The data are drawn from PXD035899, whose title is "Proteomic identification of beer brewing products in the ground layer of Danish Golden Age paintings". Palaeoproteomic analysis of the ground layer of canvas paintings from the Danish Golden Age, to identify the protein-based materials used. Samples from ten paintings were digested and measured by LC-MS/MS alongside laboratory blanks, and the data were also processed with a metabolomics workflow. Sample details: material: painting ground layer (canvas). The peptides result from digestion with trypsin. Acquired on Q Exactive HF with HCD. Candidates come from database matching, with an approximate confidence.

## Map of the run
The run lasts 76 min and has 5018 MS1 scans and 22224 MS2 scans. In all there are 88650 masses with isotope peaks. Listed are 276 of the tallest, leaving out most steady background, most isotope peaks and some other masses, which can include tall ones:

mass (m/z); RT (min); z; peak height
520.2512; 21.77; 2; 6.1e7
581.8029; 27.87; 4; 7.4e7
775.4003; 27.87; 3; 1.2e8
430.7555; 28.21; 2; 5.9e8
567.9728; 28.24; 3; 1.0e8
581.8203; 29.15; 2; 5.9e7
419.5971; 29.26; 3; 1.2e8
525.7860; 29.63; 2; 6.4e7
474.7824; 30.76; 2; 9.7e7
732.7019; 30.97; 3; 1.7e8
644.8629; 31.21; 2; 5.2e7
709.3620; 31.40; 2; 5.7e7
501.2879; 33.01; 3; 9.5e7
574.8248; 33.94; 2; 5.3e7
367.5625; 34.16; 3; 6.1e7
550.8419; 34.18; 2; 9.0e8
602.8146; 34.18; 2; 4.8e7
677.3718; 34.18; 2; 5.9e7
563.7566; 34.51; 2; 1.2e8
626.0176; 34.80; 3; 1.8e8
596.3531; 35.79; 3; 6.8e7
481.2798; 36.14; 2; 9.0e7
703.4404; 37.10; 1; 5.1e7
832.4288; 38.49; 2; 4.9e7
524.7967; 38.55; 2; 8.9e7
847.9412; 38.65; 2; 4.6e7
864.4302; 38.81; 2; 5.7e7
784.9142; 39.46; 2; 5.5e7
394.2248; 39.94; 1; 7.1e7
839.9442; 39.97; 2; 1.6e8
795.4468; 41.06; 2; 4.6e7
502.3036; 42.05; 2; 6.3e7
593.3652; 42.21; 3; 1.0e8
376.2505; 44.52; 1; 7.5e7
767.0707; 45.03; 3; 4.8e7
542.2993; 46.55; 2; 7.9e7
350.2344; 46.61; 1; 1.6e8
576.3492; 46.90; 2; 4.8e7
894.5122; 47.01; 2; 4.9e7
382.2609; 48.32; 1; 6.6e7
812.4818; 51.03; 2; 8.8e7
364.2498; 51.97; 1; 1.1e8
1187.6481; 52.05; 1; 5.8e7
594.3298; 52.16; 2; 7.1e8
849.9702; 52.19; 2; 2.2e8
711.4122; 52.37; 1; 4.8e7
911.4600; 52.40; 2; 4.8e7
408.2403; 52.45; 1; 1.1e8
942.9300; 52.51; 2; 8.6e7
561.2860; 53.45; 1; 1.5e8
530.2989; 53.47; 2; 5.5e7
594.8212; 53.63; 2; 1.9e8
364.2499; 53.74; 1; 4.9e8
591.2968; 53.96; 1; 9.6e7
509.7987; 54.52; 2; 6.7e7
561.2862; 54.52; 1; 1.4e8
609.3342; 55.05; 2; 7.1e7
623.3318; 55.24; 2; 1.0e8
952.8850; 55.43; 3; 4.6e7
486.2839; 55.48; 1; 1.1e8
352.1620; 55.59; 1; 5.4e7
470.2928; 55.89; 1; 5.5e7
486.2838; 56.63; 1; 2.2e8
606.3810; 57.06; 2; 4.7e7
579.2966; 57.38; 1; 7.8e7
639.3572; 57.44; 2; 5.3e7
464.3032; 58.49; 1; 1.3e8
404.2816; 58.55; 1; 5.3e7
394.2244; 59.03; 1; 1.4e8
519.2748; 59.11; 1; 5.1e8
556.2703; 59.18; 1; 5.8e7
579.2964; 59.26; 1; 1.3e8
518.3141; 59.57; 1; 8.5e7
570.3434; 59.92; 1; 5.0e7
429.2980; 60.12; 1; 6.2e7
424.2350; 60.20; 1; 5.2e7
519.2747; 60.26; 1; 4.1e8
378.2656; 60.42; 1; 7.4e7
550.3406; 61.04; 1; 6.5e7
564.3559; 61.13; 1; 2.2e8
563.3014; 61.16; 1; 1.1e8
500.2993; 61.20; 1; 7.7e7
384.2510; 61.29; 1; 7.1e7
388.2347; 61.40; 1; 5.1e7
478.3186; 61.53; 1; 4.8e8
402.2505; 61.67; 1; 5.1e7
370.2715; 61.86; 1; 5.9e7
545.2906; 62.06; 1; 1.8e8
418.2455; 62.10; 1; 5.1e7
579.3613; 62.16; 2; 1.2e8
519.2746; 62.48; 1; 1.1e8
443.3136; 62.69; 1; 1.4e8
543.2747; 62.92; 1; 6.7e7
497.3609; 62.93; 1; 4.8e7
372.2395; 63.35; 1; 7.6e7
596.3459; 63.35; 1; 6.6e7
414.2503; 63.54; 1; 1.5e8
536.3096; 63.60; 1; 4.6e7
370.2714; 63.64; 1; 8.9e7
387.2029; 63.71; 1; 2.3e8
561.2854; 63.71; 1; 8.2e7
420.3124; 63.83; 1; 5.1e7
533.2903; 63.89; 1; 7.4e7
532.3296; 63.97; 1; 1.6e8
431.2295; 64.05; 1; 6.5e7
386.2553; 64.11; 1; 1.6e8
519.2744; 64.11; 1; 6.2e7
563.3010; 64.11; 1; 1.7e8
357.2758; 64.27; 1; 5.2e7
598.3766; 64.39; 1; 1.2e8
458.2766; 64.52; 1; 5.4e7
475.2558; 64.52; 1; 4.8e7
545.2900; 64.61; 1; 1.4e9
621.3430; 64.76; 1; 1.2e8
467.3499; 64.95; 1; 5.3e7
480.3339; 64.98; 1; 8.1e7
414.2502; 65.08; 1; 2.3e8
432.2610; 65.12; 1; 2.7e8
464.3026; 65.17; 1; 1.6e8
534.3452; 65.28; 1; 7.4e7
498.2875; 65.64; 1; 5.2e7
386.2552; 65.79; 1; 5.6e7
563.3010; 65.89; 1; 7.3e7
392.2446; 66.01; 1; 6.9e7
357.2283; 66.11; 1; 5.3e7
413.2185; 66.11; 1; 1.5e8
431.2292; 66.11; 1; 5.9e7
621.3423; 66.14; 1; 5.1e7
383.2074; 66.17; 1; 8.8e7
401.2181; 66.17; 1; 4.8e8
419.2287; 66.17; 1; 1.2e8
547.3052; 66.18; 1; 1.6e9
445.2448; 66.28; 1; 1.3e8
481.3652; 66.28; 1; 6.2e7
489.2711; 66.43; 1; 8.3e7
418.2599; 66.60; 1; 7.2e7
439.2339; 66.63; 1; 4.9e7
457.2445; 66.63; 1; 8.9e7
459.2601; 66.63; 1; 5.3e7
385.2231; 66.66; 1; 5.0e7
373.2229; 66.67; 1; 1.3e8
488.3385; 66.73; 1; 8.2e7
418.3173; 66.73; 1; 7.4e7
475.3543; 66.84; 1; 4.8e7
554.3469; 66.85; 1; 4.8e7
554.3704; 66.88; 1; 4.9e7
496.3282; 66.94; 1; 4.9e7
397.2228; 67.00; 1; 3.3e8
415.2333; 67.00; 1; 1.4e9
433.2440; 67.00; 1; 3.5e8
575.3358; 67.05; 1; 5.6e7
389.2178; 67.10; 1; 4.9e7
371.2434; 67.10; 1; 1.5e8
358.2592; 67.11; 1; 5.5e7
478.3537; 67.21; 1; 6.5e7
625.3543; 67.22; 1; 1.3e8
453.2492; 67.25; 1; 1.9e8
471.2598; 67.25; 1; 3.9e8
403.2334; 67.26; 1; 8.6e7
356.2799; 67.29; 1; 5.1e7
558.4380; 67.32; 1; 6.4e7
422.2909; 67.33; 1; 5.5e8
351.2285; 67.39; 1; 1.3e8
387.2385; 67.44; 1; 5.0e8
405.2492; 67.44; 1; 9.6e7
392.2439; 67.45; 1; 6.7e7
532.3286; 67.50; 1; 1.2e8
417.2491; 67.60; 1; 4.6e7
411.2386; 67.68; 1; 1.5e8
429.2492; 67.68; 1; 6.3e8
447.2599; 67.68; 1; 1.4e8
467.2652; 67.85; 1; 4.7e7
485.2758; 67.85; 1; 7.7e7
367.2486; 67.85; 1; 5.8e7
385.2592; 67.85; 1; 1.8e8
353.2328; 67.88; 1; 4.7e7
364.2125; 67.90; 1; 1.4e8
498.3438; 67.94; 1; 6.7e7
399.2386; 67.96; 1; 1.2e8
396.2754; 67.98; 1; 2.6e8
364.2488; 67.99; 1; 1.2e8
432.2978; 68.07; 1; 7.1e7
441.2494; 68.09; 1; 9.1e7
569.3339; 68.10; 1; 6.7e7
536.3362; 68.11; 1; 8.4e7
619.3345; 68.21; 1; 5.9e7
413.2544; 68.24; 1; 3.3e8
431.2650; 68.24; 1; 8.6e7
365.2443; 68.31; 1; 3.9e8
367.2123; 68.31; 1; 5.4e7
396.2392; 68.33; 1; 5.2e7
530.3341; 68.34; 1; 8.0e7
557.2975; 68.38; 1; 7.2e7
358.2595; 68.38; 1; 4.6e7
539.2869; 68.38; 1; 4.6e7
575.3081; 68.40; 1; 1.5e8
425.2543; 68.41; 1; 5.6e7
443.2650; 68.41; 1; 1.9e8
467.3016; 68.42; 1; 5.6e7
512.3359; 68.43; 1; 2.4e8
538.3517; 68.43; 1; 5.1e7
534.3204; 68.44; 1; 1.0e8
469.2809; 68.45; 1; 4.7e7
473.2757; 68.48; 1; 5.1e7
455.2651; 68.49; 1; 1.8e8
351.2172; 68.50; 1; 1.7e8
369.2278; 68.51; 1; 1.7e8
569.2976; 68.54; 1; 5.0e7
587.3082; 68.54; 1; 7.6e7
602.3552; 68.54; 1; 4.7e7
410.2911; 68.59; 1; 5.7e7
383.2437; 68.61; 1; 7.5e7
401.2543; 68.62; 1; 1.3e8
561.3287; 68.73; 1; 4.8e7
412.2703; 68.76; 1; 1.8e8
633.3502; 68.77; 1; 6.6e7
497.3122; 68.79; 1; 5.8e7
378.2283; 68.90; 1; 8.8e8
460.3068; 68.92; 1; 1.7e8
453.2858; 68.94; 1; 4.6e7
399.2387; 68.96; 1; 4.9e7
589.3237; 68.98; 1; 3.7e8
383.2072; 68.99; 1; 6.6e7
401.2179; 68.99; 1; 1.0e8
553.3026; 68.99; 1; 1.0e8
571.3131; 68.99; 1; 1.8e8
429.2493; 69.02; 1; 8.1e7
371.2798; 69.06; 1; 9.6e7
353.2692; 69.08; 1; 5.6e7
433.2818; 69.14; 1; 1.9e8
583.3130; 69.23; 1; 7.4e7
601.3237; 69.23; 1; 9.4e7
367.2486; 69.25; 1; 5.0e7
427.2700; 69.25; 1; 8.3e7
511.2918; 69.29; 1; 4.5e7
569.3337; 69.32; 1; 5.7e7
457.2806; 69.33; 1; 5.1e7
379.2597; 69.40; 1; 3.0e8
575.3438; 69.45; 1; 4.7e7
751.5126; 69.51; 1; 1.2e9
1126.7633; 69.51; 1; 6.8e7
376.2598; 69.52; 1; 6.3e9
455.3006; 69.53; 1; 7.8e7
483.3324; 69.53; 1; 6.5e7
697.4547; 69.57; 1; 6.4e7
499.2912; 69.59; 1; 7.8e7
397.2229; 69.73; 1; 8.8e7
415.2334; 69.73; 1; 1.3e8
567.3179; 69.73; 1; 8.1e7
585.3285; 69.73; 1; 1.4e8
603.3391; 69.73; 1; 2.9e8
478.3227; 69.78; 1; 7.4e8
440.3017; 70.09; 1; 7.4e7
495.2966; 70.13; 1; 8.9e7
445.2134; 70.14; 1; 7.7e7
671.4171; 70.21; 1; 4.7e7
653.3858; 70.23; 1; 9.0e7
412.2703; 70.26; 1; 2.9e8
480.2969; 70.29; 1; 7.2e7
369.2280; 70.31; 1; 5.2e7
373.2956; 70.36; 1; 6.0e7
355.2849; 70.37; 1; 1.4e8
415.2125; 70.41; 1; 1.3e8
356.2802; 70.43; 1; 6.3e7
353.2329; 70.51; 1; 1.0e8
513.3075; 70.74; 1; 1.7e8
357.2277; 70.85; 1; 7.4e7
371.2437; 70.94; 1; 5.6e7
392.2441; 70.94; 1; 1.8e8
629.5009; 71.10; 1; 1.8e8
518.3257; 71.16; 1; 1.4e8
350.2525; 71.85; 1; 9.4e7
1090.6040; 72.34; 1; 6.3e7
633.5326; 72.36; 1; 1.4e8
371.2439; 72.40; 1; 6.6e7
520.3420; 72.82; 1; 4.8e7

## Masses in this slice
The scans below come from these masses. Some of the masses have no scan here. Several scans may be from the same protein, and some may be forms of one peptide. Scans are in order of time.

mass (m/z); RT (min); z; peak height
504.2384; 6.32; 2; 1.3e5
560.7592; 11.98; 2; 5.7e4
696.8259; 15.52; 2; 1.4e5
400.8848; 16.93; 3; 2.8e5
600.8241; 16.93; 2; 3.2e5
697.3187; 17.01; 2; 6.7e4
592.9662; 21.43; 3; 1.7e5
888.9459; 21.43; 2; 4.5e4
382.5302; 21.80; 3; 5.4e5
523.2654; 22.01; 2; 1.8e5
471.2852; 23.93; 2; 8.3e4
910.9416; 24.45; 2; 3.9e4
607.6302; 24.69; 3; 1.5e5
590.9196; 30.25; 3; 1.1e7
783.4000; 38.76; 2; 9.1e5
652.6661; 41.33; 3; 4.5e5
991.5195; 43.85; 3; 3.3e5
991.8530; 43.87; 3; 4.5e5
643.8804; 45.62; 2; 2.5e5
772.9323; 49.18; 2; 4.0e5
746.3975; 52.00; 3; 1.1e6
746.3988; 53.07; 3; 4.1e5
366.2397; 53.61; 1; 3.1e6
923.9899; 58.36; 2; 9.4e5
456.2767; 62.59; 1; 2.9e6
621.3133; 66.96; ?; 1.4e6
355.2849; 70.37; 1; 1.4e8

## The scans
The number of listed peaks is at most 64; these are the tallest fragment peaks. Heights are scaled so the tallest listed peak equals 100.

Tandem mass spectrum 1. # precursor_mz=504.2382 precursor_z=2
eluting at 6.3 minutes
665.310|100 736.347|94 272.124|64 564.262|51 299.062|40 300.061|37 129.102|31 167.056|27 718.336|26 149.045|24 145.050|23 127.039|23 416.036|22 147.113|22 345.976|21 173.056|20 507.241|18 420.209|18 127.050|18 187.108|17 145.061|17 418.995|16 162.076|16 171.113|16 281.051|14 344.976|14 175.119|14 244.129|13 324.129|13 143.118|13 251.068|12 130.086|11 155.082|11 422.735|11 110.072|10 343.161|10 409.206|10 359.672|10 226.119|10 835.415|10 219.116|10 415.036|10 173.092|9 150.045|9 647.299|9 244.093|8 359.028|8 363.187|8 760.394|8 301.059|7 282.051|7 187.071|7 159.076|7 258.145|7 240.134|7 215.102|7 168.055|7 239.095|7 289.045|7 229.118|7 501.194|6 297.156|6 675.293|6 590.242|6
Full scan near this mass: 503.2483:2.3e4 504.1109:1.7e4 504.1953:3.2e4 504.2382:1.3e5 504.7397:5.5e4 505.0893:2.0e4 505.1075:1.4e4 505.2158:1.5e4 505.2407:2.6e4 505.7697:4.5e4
Fragment ions: 147.11 y1 | 363.19 y3 | 420.21 y4 | 507.24 y5 | 564.26 y6 | 665.31 y7 | 736.35 y8 | 835.42 y9 | 173.06 b2 | 272.12 b3 | 343.16 b4 | 129.10 y1-H2O | 130.09 y1-NH3 | 258.15 y2-H2O | 647.30 y7-H2O | 718.34 y8-H2O | 359.67 y8-H2O^2 | 409.21 y9-H2O^2 | 145.06 a2 | 244.13 a3 | 143.12 internal VA-CO | 155.08 internal AT-H2O | 159.08 internal TG | 171.11 internal VA | 173.09 internal AT | 187.11 internal DV-CO | 215.10 internal DV
Candidate: GDVATGSGSEK
Assignment confidence: 0.99
Not ruled out: none close

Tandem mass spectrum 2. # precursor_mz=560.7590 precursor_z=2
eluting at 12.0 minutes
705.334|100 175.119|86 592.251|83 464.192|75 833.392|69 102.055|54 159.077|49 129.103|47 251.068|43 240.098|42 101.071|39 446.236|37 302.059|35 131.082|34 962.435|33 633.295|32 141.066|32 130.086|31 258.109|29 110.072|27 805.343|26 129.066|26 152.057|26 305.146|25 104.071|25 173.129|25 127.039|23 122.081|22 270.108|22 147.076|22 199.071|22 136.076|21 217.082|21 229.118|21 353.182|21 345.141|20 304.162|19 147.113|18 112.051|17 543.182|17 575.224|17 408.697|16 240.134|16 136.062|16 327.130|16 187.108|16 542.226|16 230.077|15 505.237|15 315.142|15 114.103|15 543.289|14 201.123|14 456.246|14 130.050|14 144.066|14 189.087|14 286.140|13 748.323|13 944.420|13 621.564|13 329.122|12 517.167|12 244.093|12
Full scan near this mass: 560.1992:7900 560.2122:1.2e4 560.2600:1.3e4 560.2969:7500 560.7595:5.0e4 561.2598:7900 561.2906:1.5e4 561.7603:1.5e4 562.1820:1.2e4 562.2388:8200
Fragment ions: 175.12 y1 | 304.16 y2 | 464.19 y3 | 592.25 y4 | 705.33 y5 | 833.39 y6 | 962.44 y7 | 159.08 b2 | 575.22 y4-NH3 | 944.42 y7-H2O | 141.07 b2-H2O | 270.11 b3-H2O | 131.08 a2 | 327.13 internal SEQ-H2O | 345.14 internal SEQ | 101.07 imm. Q | 102.06 imm. E
Candidate: ASEQLQC[Carbamidomethyl]ER
Assignment confidence: 0.99
Not ruled out: none close

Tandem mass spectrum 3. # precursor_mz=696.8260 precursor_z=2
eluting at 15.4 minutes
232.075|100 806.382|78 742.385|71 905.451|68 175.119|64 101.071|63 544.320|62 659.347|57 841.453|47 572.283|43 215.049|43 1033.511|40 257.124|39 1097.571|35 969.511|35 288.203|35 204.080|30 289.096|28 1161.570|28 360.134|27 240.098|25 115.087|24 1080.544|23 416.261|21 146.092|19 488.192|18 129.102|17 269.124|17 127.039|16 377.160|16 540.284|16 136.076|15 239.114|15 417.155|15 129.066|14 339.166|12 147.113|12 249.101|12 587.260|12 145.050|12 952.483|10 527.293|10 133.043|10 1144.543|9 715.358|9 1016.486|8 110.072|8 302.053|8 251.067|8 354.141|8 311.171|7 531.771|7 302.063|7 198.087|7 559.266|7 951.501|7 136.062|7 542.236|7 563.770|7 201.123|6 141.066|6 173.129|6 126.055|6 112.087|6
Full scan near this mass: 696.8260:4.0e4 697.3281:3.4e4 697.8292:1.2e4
Fragment ions: 175.12 y1 | 288.20 y2 | 416.26 y3 | 544.32 y4 | 659.35 y5 | 806.38 y6 | 905.45 y7 | 1033.51 y8 | 1161.57 y9 | 232.08 b2 | 360.13 b3 | 488.19 b4 | 587.26 b5 | 527.29 y4-NH3 | 742.39 y6-CH4SO | 841.45 y7-CH4SO | 969.51 y8-CH4SO | 1016.49 y8-NH3 | 1097.57 y9-CH4SO | 1144.54 y9-NH3 | 572.28 y9-H2O^2 | 204.08 a2 | 559.27 a5 | 257.12 internal QQ | 289.10 internal C[Carbamidomethyl]Q | 417.16 internal C[Carbamidomethyl]QQ | 101.07 imm. Q | 112.09 imm. R-NH3 | 133.04 imm. C(cam)
Candidate: AC[Carbamidomethyl]QQVM[Oxidation]DQQLR
Assignment confidence: 0.99
Not ruled out: none close

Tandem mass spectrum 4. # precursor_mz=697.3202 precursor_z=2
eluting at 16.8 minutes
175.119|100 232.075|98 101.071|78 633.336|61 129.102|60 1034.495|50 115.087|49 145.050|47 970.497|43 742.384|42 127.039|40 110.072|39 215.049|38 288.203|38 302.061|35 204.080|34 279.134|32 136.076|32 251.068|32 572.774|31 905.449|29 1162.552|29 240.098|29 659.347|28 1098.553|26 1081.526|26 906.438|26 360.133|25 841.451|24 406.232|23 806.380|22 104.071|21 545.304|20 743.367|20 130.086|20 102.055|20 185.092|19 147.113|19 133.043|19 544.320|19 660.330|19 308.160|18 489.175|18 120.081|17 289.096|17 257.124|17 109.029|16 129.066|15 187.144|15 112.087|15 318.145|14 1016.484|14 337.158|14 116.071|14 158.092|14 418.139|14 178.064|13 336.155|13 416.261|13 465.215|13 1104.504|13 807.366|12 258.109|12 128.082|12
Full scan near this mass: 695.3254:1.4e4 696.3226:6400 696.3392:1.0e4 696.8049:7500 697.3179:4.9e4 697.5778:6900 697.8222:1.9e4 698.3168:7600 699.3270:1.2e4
Compared with scan 3, the neutral mass is about 0.99 Da heavier. Shared peaks include scan 3's b3, y1, y2, y3, y4, y5, y6 and y7. Moved by the same mass: scan 3's b4 to 489.18, y8 to 1034.50, y9 to 1162.55.
Fragment ions: 175.12 y1 | 288.20 y2 | 416.26 y3 | 544.32 y4 | 659.35 y5 | 806.38 y6 | 905.45 y7 | 1034.50 y8 | 1162.55 y9 | 232.08 b2 | 360.13 b3 | 489.18 b4 | 158.09 y1-NH3 | 742.38 y6-CH4SO | 841.45 y7-CH4SO | 970.50 y8-CH4SO | 1016.48 y8-H2O | 1098.55 y9-CH4SO | 572.77 y9-H2O^2 | 204.08 a2 | 418.14 internal C[Carbamidomethyl]QQ[Deamidated] | 101.07 imm. Q | 112.09 imm. R-NH3 | 133.04 imm. C(cam)
Candidate: AC[Carbamidomethyl]QQ[Deamidated]VM[Oxidation]DQQLR
Assignment confidence: 0.90
Not ruled out: none close

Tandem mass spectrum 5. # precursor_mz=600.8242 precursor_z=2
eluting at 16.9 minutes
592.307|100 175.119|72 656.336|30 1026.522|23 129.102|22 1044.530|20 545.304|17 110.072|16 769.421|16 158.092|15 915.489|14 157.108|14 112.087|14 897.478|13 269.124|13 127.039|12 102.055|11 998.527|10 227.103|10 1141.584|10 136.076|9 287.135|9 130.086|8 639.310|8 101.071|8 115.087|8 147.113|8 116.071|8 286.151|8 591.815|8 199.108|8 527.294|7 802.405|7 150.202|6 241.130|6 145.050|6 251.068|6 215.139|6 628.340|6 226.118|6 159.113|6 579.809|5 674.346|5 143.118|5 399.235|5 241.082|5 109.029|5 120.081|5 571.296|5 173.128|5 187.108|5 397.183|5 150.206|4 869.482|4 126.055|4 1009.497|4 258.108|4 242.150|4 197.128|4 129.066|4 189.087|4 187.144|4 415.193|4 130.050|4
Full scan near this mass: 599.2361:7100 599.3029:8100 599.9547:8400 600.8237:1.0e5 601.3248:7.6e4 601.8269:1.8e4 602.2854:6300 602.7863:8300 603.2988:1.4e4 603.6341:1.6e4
Fragment ions: 175.12 y1 | 545.30 y4 | 674.35 y5 | 802.41 y6 | 915.49 y7 | 1044.53 y8 | 286.15 b2 | 399.24 b3 | 527.29 b4 | 656.34 b5 | 769.42 b6 | 897.48 b7 | 1026.52 b8 | 157.11 y1-H2O | 158.09 y1-NH3 | 287.14 y2-NH3 | 415.19 y3-NH3 | 269.12 b2-NH3 | 639.31 b5-NH3 | 1009.50 b8-NH3 | 628.34 a5 | 869.48 a7 | 998.53 a8 | 591.82 p-H2O^2 | 592.31 p-NH3^2 | 242.15 internal LQ | 258.11 internal QE | 101.07 imm. Q | 102.06 imm. E | 112.09 imm. R-NH3
Candidate: RELQELQER
Assignment confidence: 0.99
Not ruled out: none close

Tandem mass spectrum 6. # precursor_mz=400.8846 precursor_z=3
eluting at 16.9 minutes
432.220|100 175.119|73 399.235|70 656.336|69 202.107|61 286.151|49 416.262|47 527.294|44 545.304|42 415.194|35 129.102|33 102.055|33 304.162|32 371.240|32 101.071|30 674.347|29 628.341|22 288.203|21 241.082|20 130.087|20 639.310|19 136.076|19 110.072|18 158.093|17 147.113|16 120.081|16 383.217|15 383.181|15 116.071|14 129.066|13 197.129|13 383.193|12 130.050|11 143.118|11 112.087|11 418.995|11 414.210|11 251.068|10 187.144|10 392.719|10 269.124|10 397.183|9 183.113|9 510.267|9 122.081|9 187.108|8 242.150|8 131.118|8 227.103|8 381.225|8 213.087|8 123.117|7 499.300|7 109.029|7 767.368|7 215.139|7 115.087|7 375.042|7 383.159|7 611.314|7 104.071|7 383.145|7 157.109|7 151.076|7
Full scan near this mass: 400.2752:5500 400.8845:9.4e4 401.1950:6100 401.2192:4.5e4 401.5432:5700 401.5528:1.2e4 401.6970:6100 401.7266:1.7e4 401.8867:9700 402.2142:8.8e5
Same neutral mass as scan 5, at another charge and at about the same time. Recurring here: that scan's b2, b3, b4, b5, y1, y4 and y5.
Fragment ions: 175.12 y1 | 304.16 y2 | 432.22 y3 | 545.30 y4 | 674.35 y5 | 286.15 b2 | 399.24 b3 | 527.29 b4 | 656.34 b5 | 157.11 y1-H2O | 158.09 y1-NH3 | 414.21 y3-H2O | 415.19 y3-NH3 | 269.12 b2-NH3 | 381.23 b3-H2O | 510.27 b4-NH3 | 639.31 b5-NH3 | 371.24 a3 | 499.30 a4 | 628.34 a5 | 242.15 internal LQ | 101.07 imm. Q | 102.06 imm. E | 112.09 imm. R-NH3
Candidate: RELQELQER
Assignment confidence: 0.99
Not ruled out: none close

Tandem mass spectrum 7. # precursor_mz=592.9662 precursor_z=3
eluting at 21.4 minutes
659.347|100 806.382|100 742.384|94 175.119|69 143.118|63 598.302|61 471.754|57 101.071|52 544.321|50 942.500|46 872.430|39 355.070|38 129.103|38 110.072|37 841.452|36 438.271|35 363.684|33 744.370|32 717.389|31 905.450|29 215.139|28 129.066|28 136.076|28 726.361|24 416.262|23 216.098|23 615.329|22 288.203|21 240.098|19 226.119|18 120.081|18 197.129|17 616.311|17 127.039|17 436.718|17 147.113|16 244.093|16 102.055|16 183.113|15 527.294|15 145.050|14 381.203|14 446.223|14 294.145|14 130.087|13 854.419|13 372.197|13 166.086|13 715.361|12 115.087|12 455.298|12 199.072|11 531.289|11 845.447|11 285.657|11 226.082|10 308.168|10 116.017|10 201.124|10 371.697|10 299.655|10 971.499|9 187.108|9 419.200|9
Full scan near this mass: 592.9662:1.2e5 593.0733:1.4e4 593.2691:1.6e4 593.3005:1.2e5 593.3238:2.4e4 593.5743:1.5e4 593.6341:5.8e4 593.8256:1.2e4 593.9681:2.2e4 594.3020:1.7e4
Compared with scan 3, this peptide measures about 384.24 Da heavier. Shared peaks include that scan's y1, y2, y3, y4, y5, y6 and y7. Shifted by that mass: scan 3's b2 to 616.31 (b5 here), b3 to 744.37 (b6 here), b4 to 872.43 (b7 here), b5 to 971.50 (b8 here).
Fragment ions: 175.12 y1 | 288.20 y2 | 416.26 y3 | 544.32 y4 | 659.35 y5 | 806.38 y6 | 905.45 y7 | 616.31 b5 | 744.37 b6 | 872.43 b7 | 436.72 b7^2 | 971.50 b8 | 527.29 y4-NH3 | 742.38 y6-CH4SO | 841.45 y7-CH4SO | 438.27 b4-H2O | 598.30 b5-H2O | 299.66 b5-H2O^2 | 726.36 b6-H2O | 363.68 b6-H2O^2 | 854.42 b7-H2O | 102.06 a1 | 215.14 a2 | 216.10 internal DQ-CO | 244.09 internal DQ | 101.07 imm. Q
Candidate: ELK[Methyl]AC[Carbamidomethyl]QQVM[Oxidation]DQQLR
Assignment confidence: 0.75
Not ruled out: E[Methyl]LKAC[Carbamidomethyl]QQVM[Oxidation]DQQLR, probability 0.10
Positional isomers that this scan does not fully resolve.

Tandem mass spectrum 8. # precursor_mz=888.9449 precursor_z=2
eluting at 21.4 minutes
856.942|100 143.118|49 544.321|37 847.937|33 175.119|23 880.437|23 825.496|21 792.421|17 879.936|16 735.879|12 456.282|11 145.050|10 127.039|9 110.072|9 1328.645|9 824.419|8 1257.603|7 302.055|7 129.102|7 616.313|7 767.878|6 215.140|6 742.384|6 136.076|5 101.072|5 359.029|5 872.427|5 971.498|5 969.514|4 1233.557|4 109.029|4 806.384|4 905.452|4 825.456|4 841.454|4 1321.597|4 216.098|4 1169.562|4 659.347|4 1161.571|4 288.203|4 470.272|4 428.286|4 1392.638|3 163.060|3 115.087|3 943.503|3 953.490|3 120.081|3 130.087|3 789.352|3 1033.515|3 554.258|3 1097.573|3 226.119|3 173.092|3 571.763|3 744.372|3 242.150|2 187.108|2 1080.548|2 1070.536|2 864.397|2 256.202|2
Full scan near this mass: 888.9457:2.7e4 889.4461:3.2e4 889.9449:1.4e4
Fragment ions: no assignments
Candidate: not identified

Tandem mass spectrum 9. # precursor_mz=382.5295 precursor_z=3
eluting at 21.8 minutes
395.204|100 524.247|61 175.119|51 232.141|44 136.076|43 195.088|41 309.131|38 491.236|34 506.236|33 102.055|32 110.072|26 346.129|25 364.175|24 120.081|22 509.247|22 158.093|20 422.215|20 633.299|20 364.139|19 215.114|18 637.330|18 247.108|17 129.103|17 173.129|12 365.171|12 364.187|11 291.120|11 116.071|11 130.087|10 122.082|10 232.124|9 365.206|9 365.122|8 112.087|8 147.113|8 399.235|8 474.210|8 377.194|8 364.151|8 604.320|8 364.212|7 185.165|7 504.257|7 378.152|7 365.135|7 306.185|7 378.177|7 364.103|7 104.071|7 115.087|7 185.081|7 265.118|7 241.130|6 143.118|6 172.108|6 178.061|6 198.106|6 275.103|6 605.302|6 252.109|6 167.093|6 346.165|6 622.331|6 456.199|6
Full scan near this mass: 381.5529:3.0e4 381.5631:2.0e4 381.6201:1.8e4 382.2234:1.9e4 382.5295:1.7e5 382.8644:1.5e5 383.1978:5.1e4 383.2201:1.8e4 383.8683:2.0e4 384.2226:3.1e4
Fragment ions: 175.12 y1 | 232.14 y2 | 395.20 y3 | 198.11 y3^2 | 524.25 y4 | 637.33 y5 | 195.09 b2 | 309.13 b3 | 422.22 b4 | 509.25 b5 | 622.33 b6 | 158.09 y1-NH3 | 215.11 y2-NH3 | 377.19 y3-H2O | 378.18 y3-NH3 | 506.24 y4-H2O | 291.12 b3-H2O | 491.24 b5-H2O | 604.32 b6-H2O | 605.30 b6-NH3 | 167.09 a2 | 252.11 internal HN | 102.06 imm. E | 110.07 imm. H | 112.09 imm. R-NH3 | 136.08 imm. Y
Candidate: GHNLSLEYGR
Assignment confidence: 0.99
Not ruled out: none close

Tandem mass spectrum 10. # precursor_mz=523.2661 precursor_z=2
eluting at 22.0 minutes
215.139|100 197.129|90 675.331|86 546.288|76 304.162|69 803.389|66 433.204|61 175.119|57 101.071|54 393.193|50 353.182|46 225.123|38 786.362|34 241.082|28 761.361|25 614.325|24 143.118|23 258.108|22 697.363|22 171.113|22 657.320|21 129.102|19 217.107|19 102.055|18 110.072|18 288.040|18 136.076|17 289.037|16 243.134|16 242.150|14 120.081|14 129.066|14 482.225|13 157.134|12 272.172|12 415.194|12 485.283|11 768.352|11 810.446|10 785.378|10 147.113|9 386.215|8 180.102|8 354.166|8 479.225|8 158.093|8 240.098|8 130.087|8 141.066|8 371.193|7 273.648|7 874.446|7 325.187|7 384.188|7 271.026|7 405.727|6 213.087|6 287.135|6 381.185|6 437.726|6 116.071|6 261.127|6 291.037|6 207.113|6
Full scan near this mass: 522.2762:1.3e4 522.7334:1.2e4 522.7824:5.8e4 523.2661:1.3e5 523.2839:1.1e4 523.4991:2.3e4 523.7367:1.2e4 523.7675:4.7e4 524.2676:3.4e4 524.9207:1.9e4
Fragment ions: 175.12 y1 | 304.16 y2 | 433.20 y3 | 546.29 y4 | 273.65 y4^2 | 675.33 y5 | 803.39 y6 | 243.13 b2 | 371.19 b3 | 158.09 y1-NH3 | 287.14 y2-NH3 | 415.19 y3-H2O | 657.32 y5-H2O | 785.38 y6-H2O | 786.36 y6-NH3 | 393.19 y6-H2O^2 | 225.12 b2-H2O | 353.18 b3-H2O | 354.17 b3-NH3 | 482.23 b4-H2O | 102.06 a1 | 215.14 a2 | 240.10 internal QE-H2O | 242.15 internal LQ | 258.11 internal QE | 101.07 imm. Q
Candidate: ELQELQ[Deamidated]ER
Assignment confidence: 0.99
Not ruled out: none close

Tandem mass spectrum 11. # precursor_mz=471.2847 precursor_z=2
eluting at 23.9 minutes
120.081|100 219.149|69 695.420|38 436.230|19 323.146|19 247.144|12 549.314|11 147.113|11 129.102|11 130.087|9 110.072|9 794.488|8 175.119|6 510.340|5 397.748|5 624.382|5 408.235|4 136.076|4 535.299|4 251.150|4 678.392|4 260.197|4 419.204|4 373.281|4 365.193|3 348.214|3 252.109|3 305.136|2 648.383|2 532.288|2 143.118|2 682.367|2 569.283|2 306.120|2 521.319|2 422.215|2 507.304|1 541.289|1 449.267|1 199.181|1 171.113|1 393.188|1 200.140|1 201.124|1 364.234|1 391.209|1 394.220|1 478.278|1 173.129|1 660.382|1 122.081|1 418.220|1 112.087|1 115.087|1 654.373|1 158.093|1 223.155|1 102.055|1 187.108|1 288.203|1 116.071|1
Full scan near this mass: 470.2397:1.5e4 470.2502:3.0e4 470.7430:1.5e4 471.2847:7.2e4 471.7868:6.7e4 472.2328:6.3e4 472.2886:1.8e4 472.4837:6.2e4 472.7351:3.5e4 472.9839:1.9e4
Fragment ions: 147.11 y1 | 260.20 y2 | 373.28 y3 | 510.34 y4 | 624.38 y5 | 695.42 y6 | 348.21 y6^2 | 794.49 y7 | 397.75 y7^2 | 247.14 b2 | 569.28 b5 | 682.37 b6 | 129.10 y1-H2O | 130.09 y1-NH3 | 678.39 y6-NH3 | 219.15 a2 | 541.29 a5 | 654.37 a6 | 143.12 internal VA-CO | 171.11 internal VA | 223.16 internal HL-CO | 251.15 internal HL | 252.11 internal NH | 323.15 internal ANH | 364.23 internal HLL | 365.19 internal NHL | 422.22 internal VANH | 436.23 internal ANHL | 478.28 internal NHLL | 110.07 imm. H | 120.08 imm. F
Candidate: FVANHLLK
Assignment confidence: 0.99
Not ruled out: none close

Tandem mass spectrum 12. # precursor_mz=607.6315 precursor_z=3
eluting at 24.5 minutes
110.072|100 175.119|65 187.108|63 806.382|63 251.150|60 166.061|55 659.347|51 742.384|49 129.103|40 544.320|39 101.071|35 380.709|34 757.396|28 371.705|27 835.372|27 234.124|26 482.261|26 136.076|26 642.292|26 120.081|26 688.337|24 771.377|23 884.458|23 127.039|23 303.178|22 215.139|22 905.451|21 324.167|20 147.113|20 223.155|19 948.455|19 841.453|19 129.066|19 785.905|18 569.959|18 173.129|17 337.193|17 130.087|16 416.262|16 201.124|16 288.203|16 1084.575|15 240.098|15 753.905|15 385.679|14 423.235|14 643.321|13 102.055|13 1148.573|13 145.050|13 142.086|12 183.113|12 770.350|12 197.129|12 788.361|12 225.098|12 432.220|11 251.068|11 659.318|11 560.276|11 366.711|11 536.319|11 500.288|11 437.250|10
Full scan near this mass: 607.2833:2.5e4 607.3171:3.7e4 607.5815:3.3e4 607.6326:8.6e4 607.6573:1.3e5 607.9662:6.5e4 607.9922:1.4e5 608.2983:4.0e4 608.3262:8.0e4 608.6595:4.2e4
Against scan 3, the neutral mass is about 428.24 Da heavier. Shared peaks include scan 3's y1, y2, y3, y4, y5, y6 and y7. Moved by the same mass: scan 3's b3 to 788.36 (b6 here).
Fragment ions: 175.12 y1 | 288.20 y2 | 416.26 y3 | 544.32 y4 | 659.35 y5 | 806.38 y6 | 905.45 y7 | 788.36 b6 | 742.38 y6-CH4SO | 841.45 y7-CH4SO | 482.26 b4-H2O | 642.29 b5-H2O | 770.35 b6-H2O | 385.68 b6-H2O^2 | 102.06 a1 | 215.14 a2 | 101.07 imm. Q
Candidate: ELK[Carboxymethyl]AC[Carbamidomethyl]QQVM[Oxidation]DQQLR
Assignment confidence: 0.70
Not ruled out: none close

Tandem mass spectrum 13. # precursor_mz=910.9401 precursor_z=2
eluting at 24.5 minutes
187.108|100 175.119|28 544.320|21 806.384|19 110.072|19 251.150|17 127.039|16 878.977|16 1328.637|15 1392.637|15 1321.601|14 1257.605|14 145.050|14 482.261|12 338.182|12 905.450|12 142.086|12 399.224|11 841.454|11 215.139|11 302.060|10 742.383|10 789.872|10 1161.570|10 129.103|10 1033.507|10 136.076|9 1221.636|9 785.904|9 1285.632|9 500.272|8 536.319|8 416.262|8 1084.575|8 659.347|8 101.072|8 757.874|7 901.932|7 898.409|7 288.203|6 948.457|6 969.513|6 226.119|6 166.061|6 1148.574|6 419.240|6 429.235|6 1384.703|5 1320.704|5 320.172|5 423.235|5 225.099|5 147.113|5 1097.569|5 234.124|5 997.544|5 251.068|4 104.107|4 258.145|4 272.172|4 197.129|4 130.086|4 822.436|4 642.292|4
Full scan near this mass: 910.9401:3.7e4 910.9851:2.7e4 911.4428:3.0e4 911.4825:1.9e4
Compared with scan 3, the neutral mass is about 428.23 Da heavier. Recurring here: that scan's y2, y3, y4, y5, y6, y7, y8 and y9.
Fragment ions: 175.12 y1 | 288.20 y2 | 416.26 y3 | 544.32 y4 | 659.35 y5 | 806.38 y6 | 905.45 y7 | 1033.51 y8 | 1161.57 y9 | 1321.60 y10 | 1392.64 y11 | 789.87 y12^2 | 429.24 b3 | 500.27 b4 | 742.38 y6-CH4SO | 841.45 y7-CH4SO | 969.51 y8-CH4SO | 1097.57 y9-CH4SO | 1257.61 y10-CH4SO | 1328.64 y11-CH4SO | 757.87 y12-CH4SO^2 | 482.26 b4-H2O | 642.29 b5-H2O | 898.41 b7-H2O | 215.14 a2 | 901.93 p-H2O^2 | 101.07 imm. Q
Candidate: ELK[Carboxymethyl]AC[Carbamidomethyl]QQVM[Oxidation]DQQLR
Assignment confidence: 0.75
Not ruled out: none close

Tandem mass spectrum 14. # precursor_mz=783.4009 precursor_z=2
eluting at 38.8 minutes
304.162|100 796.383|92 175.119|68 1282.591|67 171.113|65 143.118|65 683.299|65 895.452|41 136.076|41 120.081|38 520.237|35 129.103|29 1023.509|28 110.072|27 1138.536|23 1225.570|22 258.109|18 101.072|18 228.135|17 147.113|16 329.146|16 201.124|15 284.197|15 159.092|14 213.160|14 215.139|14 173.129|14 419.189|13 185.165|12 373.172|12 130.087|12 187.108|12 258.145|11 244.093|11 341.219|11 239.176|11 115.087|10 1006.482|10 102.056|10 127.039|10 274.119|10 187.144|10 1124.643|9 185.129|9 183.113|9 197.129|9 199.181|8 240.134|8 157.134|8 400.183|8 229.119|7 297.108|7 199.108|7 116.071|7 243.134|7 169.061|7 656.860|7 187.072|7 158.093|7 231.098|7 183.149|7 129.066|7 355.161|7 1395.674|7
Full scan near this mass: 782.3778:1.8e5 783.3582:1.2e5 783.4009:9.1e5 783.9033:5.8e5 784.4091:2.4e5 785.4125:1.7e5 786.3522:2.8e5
Fragment ions: 175.12 y1 | 304.16 y2 | 419.19 y3 | 520.24 y4 | 683.30 y5 | 796.38 y6 | 895.45 y7 | 1023.51 y8 | 1138.54 y9 | 1225.57 y10 | 1282.59 y11 | 1395.67 y12 | 171.11 b2 | 284.20 b3 | 341.22 b4 | 158.09 y1-NH3 | 1006.48 y8-NH3 | 143.12 a2 | 185.17 internal VL-CO | 213.16 internal VL | 228.14 internal QV | 240.13 internal LGS-H2O | 244.09 internal DQ | 258.15 internal LGS | 373.17 internal LGSD | 101.07 imm. Q | 102.06 imm. E | 136.08 imm. Y
Candidate: GLLGSDQVLYTDER
Assignment confidence: 0.99
Not ruled out: none close

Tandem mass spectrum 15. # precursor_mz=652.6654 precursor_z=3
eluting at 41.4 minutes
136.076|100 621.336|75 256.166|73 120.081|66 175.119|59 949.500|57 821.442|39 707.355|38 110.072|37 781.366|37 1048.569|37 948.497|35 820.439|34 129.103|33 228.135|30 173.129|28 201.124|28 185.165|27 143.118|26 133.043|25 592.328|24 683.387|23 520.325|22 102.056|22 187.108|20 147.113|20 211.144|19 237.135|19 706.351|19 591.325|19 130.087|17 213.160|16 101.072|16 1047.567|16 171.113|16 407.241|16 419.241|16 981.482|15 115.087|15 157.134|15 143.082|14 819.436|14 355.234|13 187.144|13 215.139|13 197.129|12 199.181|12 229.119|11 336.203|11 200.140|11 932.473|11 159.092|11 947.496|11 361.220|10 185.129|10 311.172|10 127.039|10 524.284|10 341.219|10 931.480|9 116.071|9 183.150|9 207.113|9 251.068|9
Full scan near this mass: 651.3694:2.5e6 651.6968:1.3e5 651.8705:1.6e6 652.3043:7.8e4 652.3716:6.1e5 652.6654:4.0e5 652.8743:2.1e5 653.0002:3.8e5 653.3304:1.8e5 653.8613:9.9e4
Fragment ions: 175.12 y1 | 361.22 y3 | 524.28 y4 | 621.34 y5 | 311.17 y5^2 | 781.37 y6 | 981.48 y8 | 237.14 b2 | 336.20 b3 | 407.24 b4 | 520.33 b5 | 683.39 b6 | 102.06 imm. E | 110.07 imm. H | 133.04 imm. C(cam) | 136.08 imm. Y
Candidate: VHVAIYYESLC[Carbamidomethyl]PYSVR
Assignment confidence: 0.99
Not ruled out: none close

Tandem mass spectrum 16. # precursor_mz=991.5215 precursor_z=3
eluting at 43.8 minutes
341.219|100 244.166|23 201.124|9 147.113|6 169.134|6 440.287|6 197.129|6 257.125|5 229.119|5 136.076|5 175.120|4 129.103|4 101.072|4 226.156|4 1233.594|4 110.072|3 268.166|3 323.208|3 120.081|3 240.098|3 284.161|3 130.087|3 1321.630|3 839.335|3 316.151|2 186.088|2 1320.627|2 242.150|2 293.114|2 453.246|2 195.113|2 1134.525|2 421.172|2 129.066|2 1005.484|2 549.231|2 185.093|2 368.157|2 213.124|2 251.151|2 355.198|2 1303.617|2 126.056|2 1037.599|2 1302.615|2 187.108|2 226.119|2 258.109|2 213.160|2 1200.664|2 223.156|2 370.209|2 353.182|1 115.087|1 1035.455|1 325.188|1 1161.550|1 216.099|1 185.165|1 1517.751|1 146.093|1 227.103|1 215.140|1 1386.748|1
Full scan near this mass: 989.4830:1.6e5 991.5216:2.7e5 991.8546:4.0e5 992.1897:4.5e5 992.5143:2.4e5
Fragment ions: 147.11 y1 | 244.17 y2 | 341.22 y3 | 440.29 y4 | 1037.60 y9 | 1200.66 y10 | 229.12 b2 | 316.15 b3 | 839.34 b7 | 1035.46 b9 | 1134.53 b10 | 1233.59 b11 | 1320.63 b12 | 129.10 y1-H2O | 130.09 y1-NH3 | 226.16 y2-H2O | 323.21 y3-H2O | 1302.62 b12-H2O | 201.12 a2 | 129.07 internal AG | 169.13 internal PV-CO | 185.09 internal SP | 185.17 internal IV-CO | 186.09 internal GQ | 187.11 internal VS | 195.11 internal PP | 197.13 internal PV | 213.16 internal IV | 227.10 internal PE | 240.10 internal EQ-H2O | 242.15 internal QI | 257.13 internal QQ | 258.11 internal EQ | 268.17 internal PVA | 284.16 internal VSP | 293.11 internal YE | 325.19 internal PVAG | 355.20 internal SPVA | 370.21 internal QQI | 421.17 internal QYE | 453.25 internal PVAGQ | 549.23 internal QYEQ | 101.07 imm. Q | 110.07 imm. H | 136.08 imm. Y | 1303.62 b12-H2O 13C | 1321.63 b12 13C
Candidate: DISPEC[Carbamidomethyl]HPVVVSPVAGQYEQQIVVPPK
Assignment confidence: 0.99
Not ruled out: none close

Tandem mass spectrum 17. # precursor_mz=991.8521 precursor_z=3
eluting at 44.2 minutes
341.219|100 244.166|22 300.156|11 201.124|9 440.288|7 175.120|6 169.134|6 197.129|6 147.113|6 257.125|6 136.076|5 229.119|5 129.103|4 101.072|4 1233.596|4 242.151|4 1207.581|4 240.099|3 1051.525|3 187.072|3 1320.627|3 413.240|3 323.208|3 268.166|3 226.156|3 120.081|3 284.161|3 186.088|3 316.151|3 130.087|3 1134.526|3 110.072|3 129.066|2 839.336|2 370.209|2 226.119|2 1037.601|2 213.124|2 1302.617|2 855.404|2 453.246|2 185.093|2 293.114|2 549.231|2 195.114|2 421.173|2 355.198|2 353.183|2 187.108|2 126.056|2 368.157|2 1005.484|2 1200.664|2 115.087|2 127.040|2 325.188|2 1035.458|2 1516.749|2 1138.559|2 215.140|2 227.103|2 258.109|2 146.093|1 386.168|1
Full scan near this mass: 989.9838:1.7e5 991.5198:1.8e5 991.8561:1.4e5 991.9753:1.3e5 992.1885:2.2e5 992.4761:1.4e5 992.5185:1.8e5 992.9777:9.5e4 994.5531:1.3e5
Fragment ions: 147.11 y1 | 244.17 y2 | 341.22 y3 | 440.29 y4 | 1037.60 y9 | 1200.66 y10 | 229.12 b2 | 316.15 b3 | 839.34 b7 | 1035.46 b9 | 1134.53 b10 | 1233.60 b11 | 1320.63 b12 | 1516.75 b14 | 129.10 y1-H2O | 130.09 y1-NH3 | 226.16 y2-H2O | 323.21 y3-H2O | 1302.62 b12-H2O | 201.12 a2 | 129.07 internal AG | 169.13 internal PV-CO | 185.09 internal SP | 186.09 internal GQ | 187.11 internal VS | 195.11 internal PP | 197.13 internal PV | 227.10 internal PE | 240.10 internal EQ-H2O | 242.15 internal QI | 257.13 internal QQ | 258.11 internal EQ | 268.17 internal PVA | 284.16 internal VSP | 293.11 internal YE | 325.19 internal PVAG | 355.20 internal SPVA | 368.16 internal EQQ-H2O | 370.21 internal QQI | 386.17 internal EQQ | 421.17 internal QYE | 453.25 internal PVAGQ | 549.23 internal QYEQ | 101.07 imm. Q | 110.07 imm. H | 136.08 imm. Y
Candidate: DISPEC[Carbamidomethyl]HPVVVSPVAGQYEQQIVVPPK via the M+1 peak
Assignment confidence: 0.99
Not ruled out: none close

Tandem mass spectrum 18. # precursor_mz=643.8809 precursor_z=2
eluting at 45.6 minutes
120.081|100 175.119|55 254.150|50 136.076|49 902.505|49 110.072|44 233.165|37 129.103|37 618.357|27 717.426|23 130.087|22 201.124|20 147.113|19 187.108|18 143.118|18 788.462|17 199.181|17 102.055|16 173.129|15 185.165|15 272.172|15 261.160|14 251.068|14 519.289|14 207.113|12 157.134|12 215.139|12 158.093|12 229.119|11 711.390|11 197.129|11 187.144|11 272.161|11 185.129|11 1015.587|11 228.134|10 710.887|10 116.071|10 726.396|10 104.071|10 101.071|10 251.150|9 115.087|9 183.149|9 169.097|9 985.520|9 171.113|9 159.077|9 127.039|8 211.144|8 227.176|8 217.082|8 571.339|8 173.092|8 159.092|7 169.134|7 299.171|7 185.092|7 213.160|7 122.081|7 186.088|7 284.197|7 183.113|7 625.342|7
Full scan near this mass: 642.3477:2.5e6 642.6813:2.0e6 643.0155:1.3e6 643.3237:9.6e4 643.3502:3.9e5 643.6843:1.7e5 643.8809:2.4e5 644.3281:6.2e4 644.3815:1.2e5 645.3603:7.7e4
Fragment ions: 175.12 y1 | 519.29 y5 | 618.36 y6 | 717.43 y7 | 788.46 y8 | 902.51 y9 | 1015.59 y10 | 159.08 b2 | 272.16 b3 | 158.09 y1-NH3 | 254.15 b3-H2O | 299.17 internal INA
Candidate: GTLINAVVAATTR
Assignment confidence: 0.99
Not ruled out: none close

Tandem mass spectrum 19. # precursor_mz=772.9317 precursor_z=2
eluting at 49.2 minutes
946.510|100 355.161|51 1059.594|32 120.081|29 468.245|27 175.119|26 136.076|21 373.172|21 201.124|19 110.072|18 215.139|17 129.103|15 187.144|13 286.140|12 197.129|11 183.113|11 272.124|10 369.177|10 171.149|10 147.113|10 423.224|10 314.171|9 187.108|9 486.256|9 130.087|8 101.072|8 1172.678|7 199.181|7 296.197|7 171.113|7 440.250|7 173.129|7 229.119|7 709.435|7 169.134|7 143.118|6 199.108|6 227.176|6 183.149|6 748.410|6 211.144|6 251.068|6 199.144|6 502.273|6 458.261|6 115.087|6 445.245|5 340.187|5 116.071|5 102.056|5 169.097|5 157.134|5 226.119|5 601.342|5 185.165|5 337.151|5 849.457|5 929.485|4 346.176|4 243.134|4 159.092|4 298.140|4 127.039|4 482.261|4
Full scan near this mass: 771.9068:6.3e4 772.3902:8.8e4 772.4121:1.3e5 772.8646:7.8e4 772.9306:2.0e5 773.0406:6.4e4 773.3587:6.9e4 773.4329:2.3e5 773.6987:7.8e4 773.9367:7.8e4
Fragment ions: 175.12 y1 | 502.27 y4 | 601.34 y5 | 748.41 y6 | 849.46 y7 | 946.51 y8 | 1059.59 y9 | 1172.68 y10 | 272.12 b3 | 373.17 b4 | 486.26 b5 | 929.49 y8-NH3 | 355.16 b4-H2O | 468.25 b5-H2O | 458.26 a5 | 171.11 internal PT-CO | 171.15 internal VV-CO | 173.13 internal VT-CO | 183.11 internal VT-H2O | 183.15 internal LP-CO | 187.14 internal TI-CO | 197.13 internal TI-H2O | 199.11 internal PT | 199.14 internal VV | 199.18 internal IL-CO | 201.12 internal VT | 211.14 internal LP | 215.14 internal TI | 227.18 internal IL | 346.18 internal PTF | 445.25 internal PTFV | 120.08 imm. F
Candidate: GDVTILPTFVVNNR
Assignment confidence: 0.99
Not ruled out: none close

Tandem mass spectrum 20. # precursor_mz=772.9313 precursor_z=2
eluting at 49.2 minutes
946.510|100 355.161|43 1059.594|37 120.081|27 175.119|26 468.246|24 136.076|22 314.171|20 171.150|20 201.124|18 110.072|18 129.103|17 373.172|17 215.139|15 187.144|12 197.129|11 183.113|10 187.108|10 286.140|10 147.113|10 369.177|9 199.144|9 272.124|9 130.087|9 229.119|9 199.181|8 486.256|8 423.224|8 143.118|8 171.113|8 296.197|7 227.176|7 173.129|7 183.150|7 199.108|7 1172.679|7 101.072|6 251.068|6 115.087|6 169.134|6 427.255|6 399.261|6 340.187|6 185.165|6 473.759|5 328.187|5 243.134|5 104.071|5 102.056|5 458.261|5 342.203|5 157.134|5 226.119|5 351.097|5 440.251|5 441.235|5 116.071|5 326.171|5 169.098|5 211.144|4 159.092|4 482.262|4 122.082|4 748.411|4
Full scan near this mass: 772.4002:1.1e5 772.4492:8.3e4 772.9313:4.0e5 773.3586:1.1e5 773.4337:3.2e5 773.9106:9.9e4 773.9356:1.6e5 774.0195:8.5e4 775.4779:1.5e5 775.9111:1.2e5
Same precursor as scan 19 and at about the same time. The peaks in common include that scan's b3, b4, b5, y1, y6, y8, y9 and y10.
Fragment ions: 175.12 y1 | 748.41 y6 | 946.51 y8 | 473.76 y8^2 | 1059.59 y9 | 1172.68 y10 | 272.12 b3 | 373.17 b4 | 486.26 b5 | 355.16 b4-H2O | 468.25 b5-H2O | 458.26 a5 | 171.11 internal PT-CO | 171.15 internal VV-CO | 173.13 internal VT-CO | 183.11 internal VT-H2O | 183.15 internal LP-CO | 187.14 internal TI-CO | 197.13 internal TI-H2O | 199.11 internal PT | 199.14 internal VV | 199.18 internal IL-CO | 201.12 internal VT | 211.14 internal LP | 215.14 internal TI | 227.18 internal IL | 120.08 imm. F
Candidate: GDVTILPTFVVNNR
Assignment confidence: 0.90
Not ruled out: none close

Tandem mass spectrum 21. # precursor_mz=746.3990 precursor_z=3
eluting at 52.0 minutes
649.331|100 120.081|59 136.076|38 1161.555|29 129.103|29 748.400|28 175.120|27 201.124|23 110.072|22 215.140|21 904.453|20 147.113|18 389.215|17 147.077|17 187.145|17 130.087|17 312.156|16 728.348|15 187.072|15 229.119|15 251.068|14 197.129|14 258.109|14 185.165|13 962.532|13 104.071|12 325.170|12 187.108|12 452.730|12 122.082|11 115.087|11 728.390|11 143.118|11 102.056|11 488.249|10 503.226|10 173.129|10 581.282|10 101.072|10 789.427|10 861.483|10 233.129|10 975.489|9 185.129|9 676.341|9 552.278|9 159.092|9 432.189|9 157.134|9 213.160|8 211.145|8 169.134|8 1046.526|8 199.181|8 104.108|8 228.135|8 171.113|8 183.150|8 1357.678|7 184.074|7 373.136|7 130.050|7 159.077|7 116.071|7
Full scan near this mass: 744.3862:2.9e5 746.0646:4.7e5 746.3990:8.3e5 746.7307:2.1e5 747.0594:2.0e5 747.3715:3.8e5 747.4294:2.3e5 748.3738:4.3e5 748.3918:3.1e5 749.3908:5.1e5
Fragment ions: 147.11 y1 | 389.22 y4 | 552.28 y5 | 649.33 y6 | 325.17 y6^2 | 748.40 y7 | 861.48 y8 | 962.53 y9 | 676.34 b6 | 789.43 b7 | 904.45 b8 | 452.73 b8^2 | 975.49 b9 | 488.25 b9^2 | 1046.53 b10 | 1161.56 b11 | 581.28 b11^2 | 129.10 y1-H2O | 130.09 y1-NH3 | 201.12 y2-NH3 | 1357.68 b13-H2O | 143.12 internal GL-CO | 159.08 internal DA-CO | 169.13 internal VP-CO | 171.11 internal GL | 185.17 internal LV-CO | 187.07 internal DA | 187.15 internal LT-CO | 197.13 internal VP | 213.16 internal LV | 215.14 internal LT | 229.12 internal LD | 258.11 internal DAA | 373.14 internal DAAD | 432.19 internal PYGN | 503.23 internal PYGNA | 136.08 imm. Y
Candidate: AYRDGLLDAADLTLVPYGNAK via the M+1 peak
Assignment confidence: 0.99
Not ruled out: none close

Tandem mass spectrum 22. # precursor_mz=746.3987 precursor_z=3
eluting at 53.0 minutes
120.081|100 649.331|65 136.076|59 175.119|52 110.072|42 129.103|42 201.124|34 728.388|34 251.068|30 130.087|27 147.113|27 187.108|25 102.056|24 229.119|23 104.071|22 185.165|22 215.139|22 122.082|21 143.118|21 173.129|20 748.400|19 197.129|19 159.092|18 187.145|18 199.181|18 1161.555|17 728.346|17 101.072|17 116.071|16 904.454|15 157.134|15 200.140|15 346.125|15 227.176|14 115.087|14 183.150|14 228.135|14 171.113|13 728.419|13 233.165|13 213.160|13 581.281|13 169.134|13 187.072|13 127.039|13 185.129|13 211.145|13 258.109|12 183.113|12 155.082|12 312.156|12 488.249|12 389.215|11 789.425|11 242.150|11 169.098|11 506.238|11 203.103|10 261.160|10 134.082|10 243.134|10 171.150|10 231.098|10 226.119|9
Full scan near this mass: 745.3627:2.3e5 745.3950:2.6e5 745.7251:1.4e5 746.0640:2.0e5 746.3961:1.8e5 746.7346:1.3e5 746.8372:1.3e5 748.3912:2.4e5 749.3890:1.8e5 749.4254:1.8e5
Fragment ions: 147.11 y1 | 389.22 y4 | 649.33 y6 | 748.40 y7 | 506.24 b4 | 789.43 b7 | 904.45 b8 | 488.25 b9^2 | 1161.56 b11 | 581.28 b11^2 | 129.10 y1-H2O | 130.09 y1-NH3 | 200.14 y2-H2O | 201.12 y2-NH3 | 258.11 internal DAA | 136.08 imm. Y
Candidate: AYRDGLLDAADLTLVPYGNAK via the M+1 peak
Assignment confidence: 0.90
Not ruled out: none close

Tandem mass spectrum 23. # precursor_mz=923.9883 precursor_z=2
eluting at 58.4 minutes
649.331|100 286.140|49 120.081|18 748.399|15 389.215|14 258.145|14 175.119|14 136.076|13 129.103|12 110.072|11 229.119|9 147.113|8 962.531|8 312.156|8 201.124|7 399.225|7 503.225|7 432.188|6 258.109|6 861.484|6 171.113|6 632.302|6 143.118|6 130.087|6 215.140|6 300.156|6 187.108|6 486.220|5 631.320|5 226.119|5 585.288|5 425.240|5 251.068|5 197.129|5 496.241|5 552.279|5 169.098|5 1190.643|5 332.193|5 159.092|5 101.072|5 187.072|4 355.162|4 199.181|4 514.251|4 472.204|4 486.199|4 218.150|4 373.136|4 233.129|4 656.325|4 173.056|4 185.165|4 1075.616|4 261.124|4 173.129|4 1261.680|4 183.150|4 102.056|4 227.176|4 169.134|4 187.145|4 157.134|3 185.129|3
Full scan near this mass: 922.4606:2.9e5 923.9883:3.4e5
Fragment ions: 147.11 y1 | 218.15 y2 | 332.19 y3 | 389.22 y4 | 552.28 y5 | 649.33 y6 | 748.40 y7 | 861.48 y8 | 962.53 y9 | 1075.62 y10 | 1190.64 y11 | 1261.68 y12 | 173.06 b2 | 286.14 b3 | 399.23 b4 | 514.25 b5 | 585.29 b6 | 656.33 b7 | 129.10 y1-H2O | 130.09 y1-NH3 | 201.12 y2-NH3 | 632.30 y6-NH3 | 496.24 b5-H2O | 258.15 a3 | 143.12 internal GL-CO | 169.13 internal VP-CO | 171.11 internal GL | 187.07 internal DA | 187.15 internal LT-CO | 197.13 internal VP | 199.18 internal LL-CO | 215.14 internal LT | 227.18 internal LL | 229.12 internal LD | 233.13 internal PY-CO | 258.11 internal DAA | 261.12 internal PY | 300.16 internal LDA | 373.14 internal DAAD | 432.19 internal PYGN | 503.23 internal PYGNA | 136.08 imm. Y
Candidate: DGLLDAADLTLVPYGNAK via the M+1 peak
Assignment confidence: 0.99
Not ruled out: none close

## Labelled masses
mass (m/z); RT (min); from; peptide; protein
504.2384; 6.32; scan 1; GDVATGSGSEK; Gamma-interferon-inducible lysosomal thiol reductase (A0A9R1GVB1)
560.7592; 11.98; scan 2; ASEQLQC[Carbamidomethyl]ER; GLU-1D-1D (or a close relative)
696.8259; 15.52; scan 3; AC[Carbamidomethyl]QQVM[Oxidation]DQQLR; GLU-1D-1D (or a close relative)
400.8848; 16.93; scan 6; RELQELQER; GLU-1D-1D (or a close relative)
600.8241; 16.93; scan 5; RELQELQER; GLU-1D-1D (or a close relative)
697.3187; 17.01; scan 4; AC[Carbamidomethyl]QQ[Deamidated]VM[Oxidation]DQQLR; GLU-1D-1D (or a close relative)
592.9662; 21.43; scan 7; ELK[Methyl]AC[Carbamidomethyl]QQVM[Oxidation]DQQLR (site uncertain); GLU-1D-1D (or a close relative)
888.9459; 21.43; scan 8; unknown; -
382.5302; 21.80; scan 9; GHNLSLEYGR; a variant or close relative of Gamma-interferon-inducible lysosomal thiol reductase (A0A9R1GVB1)
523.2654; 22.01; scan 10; ELQELQ[Deamidated]ER; GLU-1D-1D (or a close relative)
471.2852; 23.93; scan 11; FVANHLLK; Gamma-interferon-inducible lysosomal thiol reductase (A0A9R1GVB1)
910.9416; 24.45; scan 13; ELK[Carboxymethyl]AC[Carbamidomethyl]QQVM[Oxidation]DQQLR (uncertain); GLU-1D-1D (or a close relative), if the peptide is right
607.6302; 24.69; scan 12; ELK[Carboxymethyl]AC[Carbamidomethyl]QQVM[Oxidation]DQQLR (uncertain); GLU-1D-1D (or a close relative), if the peptide is right
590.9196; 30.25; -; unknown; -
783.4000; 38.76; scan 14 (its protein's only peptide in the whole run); GLLGSDQVLYTDER; peroxidase (A0A9R1LFI0) (rests on one peptide)
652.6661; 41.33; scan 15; VHVAIYYESLC[Carbamidomethyl]PYSVR; Gamma-interferon-inducible lysosomal thiol reductase (A0A9R1GVB1)
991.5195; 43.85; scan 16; DISPEC[Carbamidomethyl]HPVVVSPVAGQYEQQIVVPPK; GLU-1D-1D
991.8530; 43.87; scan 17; DISPEC[Carbamidomethyl]HPVVVSPVAGQYEQQIVVPPK via the M+1 peak; GLU-1D-1D
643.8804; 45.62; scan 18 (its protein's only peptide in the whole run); GTLINAVVAATTR; Pyrroline-5-carboxylate reductase (A0A9R1K434) (rests on one peptide)
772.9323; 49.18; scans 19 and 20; GDVTILPTFVVNNR; Uncharacterized protein (A0A7H4LCJ0)
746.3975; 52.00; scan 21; AYRDGLLDAADLTLVPYGNAK via the M+1 peak; Gamma-interferon-inducible lysosomal thiol reductase (A0A9R1GVB1)
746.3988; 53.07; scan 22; AYRDGLLDAADLTLVPYGNAK via the M+1 peak; Gamma-interferon-inducible lysosomal thiol reductase (A0A9R1GVB1)
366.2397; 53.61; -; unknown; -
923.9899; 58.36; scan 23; DGLLDAADLTLVPYGNAK via the M+1 peak; Gamma-interferon-inducible lysosomal thiol reductase (A0A9R1GVB1)
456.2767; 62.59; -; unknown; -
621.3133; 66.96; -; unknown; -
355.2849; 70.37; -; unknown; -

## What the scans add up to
- Scans 1, 9, 11, 15, 21, 22 and 23: 6 peptides of Gamma-interferon-inducible lysosomal thiol reductase (CFC21_061948, A0A9R1GVB1, Triticum aestivum) or of its close relatives.
- Scans 2, 3, 4, 5, 6, 7, 10, 16 and 17: 6 peptides of Glutenin, high molecular weight subunit DX5 (GLU-1D-1D, P10388, Triticum aestivum). These scans cover residues 25-82 of its 848 residues. 5 of the peptides could also come from a close relative. Scans 12 and 13 may belong here too.